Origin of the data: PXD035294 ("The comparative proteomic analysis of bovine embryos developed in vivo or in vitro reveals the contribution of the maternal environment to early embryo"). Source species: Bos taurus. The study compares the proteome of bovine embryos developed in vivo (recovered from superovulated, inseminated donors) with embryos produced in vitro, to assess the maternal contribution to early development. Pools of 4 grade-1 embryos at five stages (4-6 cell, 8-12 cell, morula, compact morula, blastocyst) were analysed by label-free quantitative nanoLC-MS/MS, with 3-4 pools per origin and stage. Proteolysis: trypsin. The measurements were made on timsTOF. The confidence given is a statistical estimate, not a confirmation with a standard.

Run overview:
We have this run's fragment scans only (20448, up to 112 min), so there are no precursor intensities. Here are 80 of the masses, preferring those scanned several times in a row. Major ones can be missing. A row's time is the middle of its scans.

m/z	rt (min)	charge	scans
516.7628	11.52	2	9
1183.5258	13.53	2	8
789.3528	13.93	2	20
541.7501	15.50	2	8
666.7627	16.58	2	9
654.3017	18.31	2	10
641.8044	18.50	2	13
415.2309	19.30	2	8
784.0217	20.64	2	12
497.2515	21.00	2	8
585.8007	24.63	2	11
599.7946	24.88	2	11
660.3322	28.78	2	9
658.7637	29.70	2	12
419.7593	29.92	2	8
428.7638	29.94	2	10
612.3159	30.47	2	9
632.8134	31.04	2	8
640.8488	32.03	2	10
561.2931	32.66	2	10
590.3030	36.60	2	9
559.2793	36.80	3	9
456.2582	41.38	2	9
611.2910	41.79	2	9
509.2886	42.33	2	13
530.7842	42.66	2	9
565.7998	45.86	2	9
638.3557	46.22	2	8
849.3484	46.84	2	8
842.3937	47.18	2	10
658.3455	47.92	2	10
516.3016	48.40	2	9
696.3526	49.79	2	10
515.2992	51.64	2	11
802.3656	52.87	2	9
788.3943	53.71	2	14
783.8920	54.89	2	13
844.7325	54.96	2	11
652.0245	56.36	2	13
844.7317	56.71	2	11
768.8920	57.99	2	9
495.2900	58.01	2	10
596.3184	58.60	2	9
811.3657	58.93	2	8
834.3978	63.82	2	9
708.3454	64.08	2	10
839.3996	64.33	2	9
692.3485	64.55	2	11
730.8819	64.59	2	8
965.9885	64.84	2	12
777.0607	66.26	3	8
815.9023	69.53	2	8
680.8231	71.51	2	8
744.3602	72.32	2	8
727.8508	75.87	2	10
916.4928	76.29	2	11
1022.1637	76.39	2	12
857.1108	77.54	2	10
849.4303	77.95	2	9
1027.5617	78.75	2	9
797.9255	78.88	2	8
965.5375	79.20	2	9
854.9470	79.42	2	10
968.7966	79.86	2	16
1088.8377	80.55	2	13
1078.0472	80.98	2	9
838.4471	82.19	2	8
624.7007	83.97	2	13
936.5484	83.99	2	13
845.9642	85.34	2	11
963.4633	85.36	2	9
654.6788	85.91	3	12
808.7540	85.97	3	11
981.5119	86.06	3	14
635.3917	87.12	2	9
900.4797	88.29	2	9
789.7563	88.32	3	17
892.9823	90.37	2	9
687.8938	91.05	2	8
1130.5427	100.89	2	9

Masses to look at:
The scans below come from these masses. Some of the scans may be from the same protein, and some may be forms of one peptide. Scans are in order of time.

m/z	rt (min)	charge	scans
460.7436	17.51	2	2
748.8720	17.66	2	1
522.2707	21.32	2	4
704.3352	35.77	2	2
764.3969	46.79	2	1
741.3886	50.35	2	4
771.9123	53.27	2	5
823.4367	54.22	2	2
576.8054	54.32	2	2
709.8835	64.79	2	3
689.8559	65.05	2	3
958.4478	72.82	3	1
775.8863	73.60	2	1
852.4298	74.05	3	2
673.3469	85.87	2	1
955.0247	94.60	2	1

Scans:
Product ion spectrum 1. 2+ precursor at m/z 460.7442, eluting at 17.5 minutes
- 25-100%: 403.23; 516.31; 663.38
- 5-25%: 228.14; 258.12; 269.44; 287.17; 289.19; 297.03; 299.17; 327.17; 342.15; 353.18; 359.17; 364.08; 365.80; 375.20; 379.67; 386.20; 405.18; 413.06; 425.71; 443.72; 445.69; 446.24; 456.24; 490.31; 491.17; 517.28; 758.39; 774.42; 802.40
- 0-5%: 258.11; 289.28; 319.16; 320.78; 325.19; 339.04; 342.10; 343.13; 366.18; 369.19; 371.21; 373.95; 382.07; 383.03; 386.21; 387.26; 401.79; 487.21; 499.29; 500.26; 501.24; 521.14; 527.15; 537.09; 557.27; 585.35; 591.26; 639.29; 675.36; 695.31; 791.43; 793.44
Leading candidate: EQFLQQK, 90%
Source protein: Golgin A3 (GOLGA3, A0AAA9SFD3)
Ion assignments: {"y3": 403.23, "y4": 516.31, "y5": 663.38, "y6": 791.43, "b2": 258.11, "b3": 405.18, "y3-NH3": 386.20, "y4-NH3": 499.29, "y6-NH3": 774.42, "b4-H2O": 500.26}

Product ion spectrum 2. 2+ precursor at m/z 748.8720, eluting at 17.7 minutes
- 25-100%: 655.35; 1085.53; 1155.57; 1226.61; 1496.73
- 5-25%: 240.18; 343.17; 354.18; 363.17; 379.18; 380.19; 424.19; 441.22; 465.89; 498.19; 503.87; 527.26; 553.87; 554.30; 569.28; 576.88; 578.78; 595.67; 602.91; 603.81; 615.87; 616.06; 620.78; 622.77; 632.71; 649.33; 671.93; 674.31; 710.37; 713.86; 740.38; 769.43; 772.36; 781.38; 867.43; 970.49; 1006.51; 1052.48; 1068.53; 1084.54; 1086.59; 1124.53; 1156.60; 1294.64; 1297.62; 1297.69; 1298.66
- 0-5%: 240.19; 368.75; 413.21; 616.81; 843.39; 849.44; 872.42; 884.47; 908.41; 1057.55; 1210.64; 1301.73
Leading candidate: AQAAAGGSDLTLHER, 99%
Source protein: Golgin A3 (GOLGA3, A0AAA9SFD3)
Ion assignments: {"y3": 441.22, "y4": 554.30, "y5": 655.35, "y8": 970.49, "y10": 1084.54, "y11": 1155.57, "y12": 1226.61, "y13 2+": 649.33, "b5": 413.21, "b7": 527.26, "y3-NH3": 424.19, "y11-H2O 2+": 569.28, "parent": 1496.73}

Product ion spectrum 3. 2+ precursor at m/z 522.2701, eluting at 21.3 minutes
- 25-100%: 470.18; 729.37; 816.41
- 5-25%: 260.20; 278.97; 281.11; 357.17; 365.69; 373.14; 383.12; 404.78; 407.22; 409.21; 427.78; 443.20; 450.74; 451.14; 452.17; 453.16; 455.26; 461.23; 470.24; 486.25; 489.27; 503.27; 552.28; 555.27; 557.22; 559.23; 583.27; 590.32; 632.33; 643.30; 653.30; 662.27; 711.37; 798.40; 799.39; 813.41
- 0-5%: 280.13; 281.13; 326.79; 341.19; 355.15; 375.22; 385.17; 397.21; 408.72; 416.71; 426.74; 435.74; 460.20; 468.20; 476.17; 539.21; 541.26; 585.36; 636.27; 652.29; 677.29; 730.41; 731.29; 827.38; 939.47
Leading candidate: NLSPEQDIK, 99%
Source protein: Acyl-coenzyme A thioesterase 9, mitochondrial (ACOT9, Q3SWX2)
Ion assignments: {"y2": 260.20, "y3": 375.22, "y4": 503.27, "y5": 632.33, "y6": 729.37, "y7": 816.41, "b5": 541.26, "y4-NH3": 486.25, "y6-H2O": 711.37, "y7-H2O": 798.40, "b6-NH3": 652.29, "EQD internal": 373.14, "PEQD internal": 470.18, "PEQDI internal": 583.27}

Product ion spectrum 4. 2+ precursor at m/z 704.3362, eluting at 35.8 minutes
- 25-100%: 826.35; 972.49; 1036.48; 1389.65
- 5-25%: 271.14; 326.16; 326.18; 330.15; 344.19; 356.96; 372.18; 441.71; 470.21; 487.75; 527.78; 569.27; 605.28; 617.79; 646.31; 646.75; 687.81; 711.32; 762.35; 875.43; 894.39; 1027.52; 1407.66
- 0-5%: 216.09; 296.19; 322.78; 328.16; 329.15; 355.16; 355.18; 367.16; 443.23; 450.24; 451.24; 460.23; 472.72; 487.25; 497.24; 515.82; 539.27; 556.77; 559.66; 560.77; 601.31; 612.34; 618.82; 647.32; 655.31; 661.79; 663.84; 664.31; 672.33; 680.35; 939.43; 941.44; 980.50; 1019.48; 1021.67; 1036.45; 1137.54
Leading candidate: VGNTPLDM[Oxidation]NQFR, 99%
Source protein: Peroxisomal carnitine O-octanoyltransferase (CROT, O19094)
Ion assignments: {"y3": 450.24, "y5": 711.32, "y6": 826.35, "y7": 939.43, "y7 2+": 470.21, "y8": 1036.48, "y9": 1137.54, "y9 2+": 569.27, "b3": 271.14, "b4": 372.18, "y5-CH4SO": 647.32, "y6-CH4SO": 762.35, "y7-CH4SO": 875.43, "y8-CH4SO": 972.49, "b4-NH3": 355.16, "a4": 344.19, "parent-CH4SO 2+": 672.33, "parent": 1407.66}

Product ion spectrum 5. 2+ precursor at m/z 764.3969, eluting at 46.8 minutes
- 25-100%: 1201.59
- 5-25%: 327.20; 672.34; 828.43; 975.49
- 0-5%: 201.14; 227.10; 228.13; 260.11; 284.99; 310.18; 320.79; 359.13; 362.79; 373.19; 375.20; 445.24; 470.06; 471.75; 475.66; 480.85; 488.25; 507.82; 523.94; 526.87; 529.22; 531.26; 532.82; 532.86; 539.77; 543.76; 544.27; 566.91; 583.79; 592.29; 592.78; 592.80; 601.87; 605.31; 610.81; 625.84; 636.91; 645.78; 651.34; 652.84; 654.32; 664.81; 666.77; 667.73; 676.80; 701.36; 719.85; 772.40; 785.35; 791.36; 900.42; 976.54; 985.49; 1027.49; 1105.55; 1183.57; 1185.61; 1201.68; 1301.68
Leading candidate: NLVPEFGVSSSHVR, 90%
Source protein: CDP-diacylglycerol--glycerol-3-phosphate 3-phosphatidyltransferase, mitochondrial (PGS1, Q2KJ28)
Ion assignments: {"y6": 672.34, "y8": 828.43, "y9": 975.49, "y9 2+": 488.25, "y11": 1201.59, "b2": 228.13, "b3": 327.20, "y6-H2O": 654.32, "y10-H2O 2+": 543.76, "y11-H2O": 1183.57, "y11-H2O 2+": 592.29, "y11-NH3 2+": 592.78, "b3-NH3": 310.18}

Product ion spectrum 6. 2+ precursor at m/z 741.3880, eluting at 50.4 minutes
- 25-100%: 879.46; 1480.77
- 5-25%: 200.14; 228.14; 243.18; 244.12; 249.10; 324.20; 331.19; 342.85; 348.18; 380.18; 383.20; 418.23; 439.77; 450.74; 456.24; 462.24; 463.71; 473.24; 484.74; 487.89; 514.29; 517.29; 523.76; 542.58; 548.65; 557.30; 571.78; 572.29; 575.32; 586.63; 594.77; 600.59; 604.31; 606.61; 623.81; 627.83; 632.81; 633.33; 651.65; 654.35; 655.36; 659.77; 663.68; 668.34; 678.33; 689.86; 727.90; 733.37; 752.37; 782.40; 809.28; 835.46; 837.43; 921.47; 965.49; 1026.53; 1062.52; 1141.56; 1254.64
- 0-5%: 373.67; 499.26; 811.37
Leading candidate: NILDFPQHVSPSK, 99%
Source protein: Thimet oligopeptidase (THOP1, Q1JPJ8)
Ion assignments: {"y3": 331.19, "y4": 418.23, "y5": 517.29, "y6": 654.35, "y8": 879.46, "y9": 1026.53, "y10": 1141.56, "y11": 1254.64, "y11 2+": 627.83, "b4": 456.24, "b8": 965.49, "b12 2+": 668.34, "y7-NH3 2+": 383.20, "b3-NH3": 324.20, "a2": 200.14, "PQHV internal": 462.24, "LDFP internal": 473.24}

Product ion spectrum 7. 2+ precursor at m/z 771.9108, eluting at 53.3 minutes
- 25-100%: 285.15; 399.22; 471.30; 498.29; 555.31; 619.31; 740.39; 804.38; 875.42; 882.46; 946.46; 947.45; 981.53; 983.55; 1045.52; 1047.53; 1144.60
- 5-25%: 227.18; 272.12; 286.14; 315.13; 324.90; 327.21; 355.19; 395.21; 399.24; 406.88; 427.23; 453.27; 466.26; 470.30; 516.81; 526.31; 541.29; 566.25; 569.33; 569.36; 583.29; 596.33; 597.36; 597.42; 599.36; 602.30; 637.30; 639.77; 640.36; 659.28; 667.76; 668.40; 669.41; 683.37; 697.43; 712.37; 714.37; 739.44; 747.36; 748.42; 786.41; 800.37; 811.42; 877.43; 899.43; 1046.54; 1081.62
Leading candidate: GDILVVAAGQPEM[Oxidation]VK, 99%
Source protein: C-1-tetrahydrofolate synthase, cytoplasmic (MTHFD1, A4FUD0)
Ion assignments: {"y5": 619.31, "y6": 747.36, "y7": 804.38, "y8": 875.42, "y9": 946.46, "y10": 1045.52, "y11": 1144.60, "b3": 286.14, "b4": 399.22, "b5": 498.29, "b6": 597.36, "b7": 668.40, "b8": 739.44, "y5-CH4SO": 555.31, "y6-CH4SO": 683.37, "y7-CH4SO": 740.39, "y8-CH4SO": 811.42, "y9-CH4SO": 882.46, "y10-CH4SO": 981.53, "a6": 569.36}

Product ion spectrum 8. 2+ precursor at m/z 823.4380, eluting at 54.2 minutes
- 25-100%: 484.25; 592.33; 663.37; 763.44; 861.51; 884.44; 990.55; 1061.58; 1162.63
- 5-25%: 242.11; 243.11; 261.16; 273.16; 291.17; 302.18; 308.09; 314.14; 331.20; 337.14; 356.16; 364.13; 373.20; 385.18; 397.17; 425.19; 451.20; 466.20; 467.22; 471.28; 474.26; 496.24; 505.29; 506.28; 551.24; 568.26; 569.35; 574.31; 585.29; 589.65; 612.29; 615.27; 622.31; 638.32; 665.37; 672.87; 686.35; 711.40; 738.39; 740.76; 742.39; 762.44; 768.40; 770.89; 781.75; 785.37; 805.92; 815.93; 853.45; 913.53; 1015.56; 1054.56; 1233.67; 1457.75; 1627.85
Leading candidate: AVNQATAEVVASTISGK, 99%
Source protein: Huntingtin-interacting protein 1 (HIP1, F1MWF0)
Ion assignments: {"y3": 291.17, "y5": 505.29, "y6": 592.33, "y7": 663.37, "y8": 762.44, "y9": 861.51, "y10": 990.55, "y11": 1061.58, "y12": 1162.63, "y13": 1233.67, "y15 2+": 738.39, "b5": 484.25, "b6": 585.29, "b8": 785.37, "b9": 884.44, "b11": 1054.56, "y3-H2O": 273.16, "y15-H2O": 1457.75, "b5-NH3": 467.22, "b7-H2O": 638.32, "NQ internal": 243.11, "NQA internal": 314.14}

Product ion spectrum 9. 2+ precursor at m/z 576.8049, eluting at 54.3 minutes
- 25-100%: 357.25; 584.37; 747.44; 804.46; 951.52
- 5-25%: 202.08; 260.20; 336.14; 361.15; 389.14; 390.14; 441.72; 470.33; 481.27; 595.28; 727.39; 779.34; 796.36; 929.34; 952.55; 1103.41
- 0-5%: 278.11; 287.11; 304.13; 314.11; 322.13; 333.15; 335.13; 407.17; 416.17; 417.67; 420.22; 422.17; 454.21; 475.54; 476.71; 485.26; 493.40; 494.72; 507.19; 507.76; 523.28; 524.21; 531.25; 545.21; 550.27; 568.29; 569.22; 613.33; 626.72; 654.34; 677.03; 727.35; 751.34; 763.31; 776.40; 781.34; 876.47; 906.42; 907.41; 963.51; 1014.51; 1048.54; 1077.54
Leading candidate: SNFGYNIPLK, 99%
Source protein: Proteasome subunit alpha type-3 (PSMA3, Q58DU5)
Ion assignments: {"y3": 357.25, "y4": 470.33, "y5": 584.37, "y6": 747.44, "y7": 804.46, "y8": 951.52, "b2": 202.08, "b7": 796.36, "y9-NH3": 1048.54, "b4-NH3": 389.14, "b7-NH3": 779.34, "parent-NH3 2+": 568.29, "GYN internal": 335.13}

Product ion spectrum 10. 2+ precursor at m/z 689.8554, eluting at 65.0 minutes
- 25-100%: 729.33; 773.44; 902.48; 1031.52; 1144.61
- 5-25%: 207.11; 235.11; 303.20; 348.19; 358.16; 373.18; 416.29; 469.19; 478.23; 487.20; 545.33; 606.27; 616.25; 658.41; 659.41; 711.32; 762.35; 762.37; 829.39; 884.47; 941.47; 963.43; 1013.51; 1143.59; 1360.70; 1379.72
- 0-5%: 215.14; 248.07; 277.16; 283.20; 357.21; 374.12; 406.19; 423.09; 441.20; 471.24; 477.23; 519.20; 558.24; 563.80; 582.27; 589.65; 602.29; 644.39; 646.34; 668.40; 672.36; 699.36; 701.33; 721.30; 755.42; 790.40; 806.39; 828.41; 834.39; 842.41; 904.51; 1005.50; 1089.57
Leading candidate: AYIEEDLELVGK, 99%
Source protein: C-1-tetrahydrofolate synthase, cytoplasmic (MTHFD1, A4FUD0)
Ion assignments: {"y3": 303.20, "y4": 416.29, "y5": 545.33, "y6": 658.41, "y7": 773.44, "y8": 902.48, "y9": 1031.52, "y10": 1144.61, "b2": 235.11, "b3": 348.19, "b4": 477.23, "b5": 606.27, "b6": 721.30, "b7": 834.39, "b8": 963.43, "y7-H2O": 755.42, "y8-H2O": 884.47, "y9-H2O": 1013.51, "y10-H2O 2+": 563.80, "a2": 207.11, "a7": 806.39, "YI internal": 277.16, "EDL internal": 358.16, "EED internal": 374.12, "YIE internal": 406.19, "IEED internal": 487.20}

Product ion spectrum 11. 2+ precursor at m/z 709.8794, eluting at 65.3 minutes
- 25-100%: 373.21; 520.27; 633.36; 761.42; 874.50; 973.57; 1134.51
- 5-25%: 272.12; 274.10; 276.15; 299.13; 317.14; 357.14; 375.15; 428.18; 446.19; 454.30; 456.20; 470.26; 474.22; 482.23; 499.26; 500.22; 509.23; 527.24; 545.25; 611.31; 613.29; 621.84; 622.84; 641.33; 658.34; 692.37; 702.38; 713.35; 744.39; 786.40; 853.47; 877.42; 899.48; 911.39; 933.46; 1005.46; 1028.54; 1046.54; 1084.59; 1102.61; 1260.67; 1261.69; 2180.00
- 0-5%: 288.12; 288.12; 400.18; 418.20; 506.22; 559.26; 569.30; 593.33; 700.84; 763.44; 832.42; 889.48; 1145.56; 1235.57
Leading candidate: ASGTEVIQLFPEK, 99%
Source protein: Apoptosis-inducing factor 1, mitochondrial (AIFM1, A0AAA9TH40)
Ion assignments: {"y2": 276.15, "y3": 373.21, "y4": 520.27, "y5": 633.36, "y6": 761.42, "y7": 874.50, "y8": 973.57, "y9": 1102.61, "y11": 1260.67, "b5": 446.19, "b6": 545.25, "b7": 658.34, "b8": 786.40, "b9": 899.48, "b10": 1046.54, "y6-NH3": 744.39, "y10-H2O 2+": 593.33, "y11-H2O 2+": 621.84, "b4-H2O": 299.13, "b5-H2O": 428.18, "b6-H2O": 527.24, "b10-H2O": 1028.54, "GTE internal": 288.12, "VIQL internal": 454.30, "EVIQ internal": 470.26}

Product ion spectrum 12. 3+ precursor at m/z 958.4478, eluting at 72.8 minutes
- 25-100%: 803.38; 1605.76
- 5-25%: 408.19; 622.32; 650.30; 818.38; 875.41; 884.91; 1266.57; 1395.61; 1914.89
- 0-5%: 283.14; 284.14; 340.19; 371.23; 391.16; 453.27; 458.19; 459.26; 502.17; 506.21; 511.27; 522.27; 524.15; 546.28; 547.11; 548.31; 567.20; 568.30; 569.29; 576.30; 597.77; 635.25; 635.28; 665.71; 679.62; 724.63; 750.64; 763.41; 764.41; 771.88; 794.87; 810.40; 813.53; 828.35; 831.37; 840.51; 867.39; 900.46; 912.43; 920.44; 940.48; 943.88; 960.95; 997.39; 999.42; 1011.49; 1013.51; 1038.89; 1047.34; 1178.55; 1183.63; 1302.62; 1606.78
Leading candidate: no confident match

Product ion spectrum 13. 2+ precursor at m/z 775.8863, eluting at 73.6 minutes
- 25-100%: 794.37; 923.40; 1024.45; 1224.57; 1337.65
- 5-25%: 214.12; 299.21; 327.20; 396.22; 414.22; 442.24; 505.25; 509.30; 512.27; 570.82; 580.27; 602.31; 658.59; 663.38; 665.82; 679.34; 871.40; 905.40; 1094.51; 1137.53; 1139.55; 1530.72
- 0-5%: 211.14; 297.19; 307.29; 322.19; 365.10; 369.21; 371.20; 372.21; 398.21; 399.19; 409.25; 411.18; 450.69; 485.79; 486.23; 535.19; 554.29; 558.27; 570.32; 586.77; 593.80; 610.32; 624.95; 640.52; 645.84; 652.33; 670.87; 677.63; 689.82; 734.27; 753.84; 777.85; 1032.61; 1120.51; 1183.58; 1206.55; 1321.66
Leading candidate: NVISLTEDVEEFR, 99%
Source protein: Integrin beta (ITGB4, E1B864)
Ion assignments: {"y4": 580.27, "y5": 679.34, "y6": 794.37, "y7": 923.40, "y8": 1024.45, "y9": 1137.53, "y10": 1224.57, "y11": 1337.65, "b2": 214.12, "b3": 327.20, "y7-H2O": 905.40, "y9-NH3": 1120.51, "y10-H2O": 1206.55, "b4-H2O": 396.22, "b5-H2O": 509.30, "a3": 299.21}

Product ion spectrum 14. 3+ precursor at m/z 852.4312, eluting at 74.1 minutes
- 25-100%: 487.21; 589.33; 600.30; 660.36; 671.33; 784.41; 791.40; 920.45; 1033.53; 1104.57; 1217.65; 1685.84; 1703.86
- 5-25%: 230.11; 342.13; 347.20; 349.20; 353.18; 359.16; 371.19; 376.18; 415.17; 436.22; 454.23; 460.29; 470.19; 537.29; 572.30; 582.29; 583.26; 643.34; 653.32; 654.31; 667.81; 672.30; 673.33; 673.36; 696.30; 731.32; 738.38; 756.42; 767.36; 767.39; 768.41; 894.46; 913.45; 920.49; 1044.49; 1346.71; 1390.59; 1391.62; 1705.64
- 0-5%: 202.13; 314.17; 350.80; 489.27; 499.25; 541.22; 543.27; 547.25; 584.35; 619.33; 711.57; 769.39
Leading candidate: not identified
Several fragments fit a peptide of similar m/z: TQEQLALEMAELTAR (2+, m/z 852.43): y3 347.20, b3 359.16, y4 460.29, b4 487.21, b5 600.30, y8 920.45, y9 1033.53, y10 1104.57, y11 1217.65

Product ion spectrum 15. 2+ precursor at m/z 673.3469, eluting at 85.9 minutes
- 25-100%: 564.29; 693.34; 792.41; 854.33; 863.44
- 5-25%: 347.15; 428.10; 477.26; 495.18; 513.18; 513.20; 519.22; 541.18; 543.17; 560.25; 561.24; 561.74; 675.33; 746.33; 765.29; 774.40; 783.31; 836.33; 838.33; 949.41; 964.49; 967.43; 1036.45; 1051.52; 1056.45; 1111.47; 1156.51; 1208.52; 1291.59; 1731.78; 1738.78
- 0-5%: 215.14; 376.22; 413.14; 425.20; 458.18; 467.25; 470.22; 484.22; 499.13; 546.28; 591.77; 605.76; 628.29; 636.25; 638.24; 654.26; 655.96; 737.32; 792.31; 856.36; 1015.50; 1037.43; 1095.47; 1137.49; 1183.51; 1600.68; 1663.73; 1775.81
Leading candidate: QAEKPVESDSKK, 90%
Source protein: Ryanodine receptor 2 (RYR2, E1BHV1)
Ion assignments: {"y4": 477.26, "y5": 564.29, "y6": 693.34, "y7": 792.41, "y5-H2O": 546.28, "y6-H2O": 675.33, "y7-H2O": 774.40, "b9-NH3": 967.43, "b9-NH3 2+": 484.22}

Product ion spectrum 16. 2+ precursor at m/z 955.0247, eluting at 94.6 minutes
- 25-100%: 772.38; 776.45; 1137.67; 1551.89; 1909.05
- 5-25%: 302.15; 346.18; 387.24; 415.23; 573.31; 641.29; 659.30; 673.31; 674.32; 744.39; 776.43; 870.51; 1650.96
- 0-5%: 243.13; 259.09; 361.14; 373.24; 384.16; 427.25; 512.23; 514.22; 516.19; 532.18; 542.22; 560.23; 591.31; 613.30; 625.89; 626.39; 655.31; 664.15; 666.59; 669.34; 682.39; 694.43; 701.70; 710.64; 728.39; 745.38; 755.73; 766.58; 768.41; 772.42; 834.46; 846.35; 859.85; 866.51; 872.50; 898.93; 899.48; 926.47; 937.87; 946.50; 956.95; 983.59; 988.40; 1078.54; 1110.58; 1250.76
Leading candidate: EEVPGFIPGLAILQVGNR, 99%
Source protein: C-1-tetrahydrofolate synthase, cytoplasmic (MTHFD1, A4FUD0)
Ion assignments: {"y3": 346.18, "y5": 573.31, "y8": 870.51, "y9": 983.59, "y11": 1137.67, "y12": 1250.76, "y12 2+": 625.89, "y15": 1551.89, "y15 2+": 776.45, "y16": 1650.96, "b2": 259.09, "b5": 512.23, "b6": 659.30, "b7": 772.38, "b9": 926.47, "b11": 1110.58, "b6-H2O": 641.29, "a7": 744.39, "parent-NH3 2+": 946.50, "parent": 1909.05, "PGFI internal": 415.23, "y12 2+ iso1": 626.39}

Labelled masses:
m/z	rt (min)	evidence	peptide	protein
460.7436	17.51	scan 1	EQFLQQK	GOLGA3
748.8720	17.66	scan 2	AQAAAGGSDLTLHER	GOLGA3
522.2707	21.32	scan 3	NLSPEQDIK	ACOT9
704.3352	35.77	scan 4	VGNTPLDM[Oxidation]NQFR	CROT
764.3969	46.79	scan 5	NLVPEFGVSSSHVR	PGS1
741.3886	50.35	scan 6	NILDFPQHVSPSK	THOP1
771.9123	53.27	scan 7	GDILVVAAGQPEM[Oxidation]VK	MTHFD1
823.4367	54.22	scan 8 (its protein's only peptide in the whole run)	AVNQATAEVVASTISGK	HIP1 (rests on one peptide)
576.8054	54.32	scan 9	SNFGYNIPLK	PSMA3
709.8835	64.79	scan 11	ASGTEVIQLFPEK	AIFM1
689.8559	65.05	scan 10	AYIEEDLELVGK	MTHFD1
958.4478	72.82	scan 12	unknown	-
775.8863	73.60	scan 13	NVISLTEDVEEFR	ITGB4
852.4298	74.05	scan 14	unknown	-
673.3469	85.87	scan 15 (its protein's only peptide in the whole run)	QAEKPVESDSKK	RYR2 (rests on one peptide)
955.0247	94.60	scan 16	EEVPGFIPGLAILQVGNR	MTHFD1

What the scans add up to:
- Scans 1 and 2: 2 peptides of Golgin A3 (GOLGA3, A0AAA9SFD3). These scans cover residues 832-838 and 1018-1032 of its 1496 residues.
- Scans 7, 10 and 16: 3 peptides of C-1-tetrahydrofolate synthase, cytoplasmic (MTHFD1, A4FUD0). These scans cover residues 29-46, 209-223 and 722-733 of its 935 residues.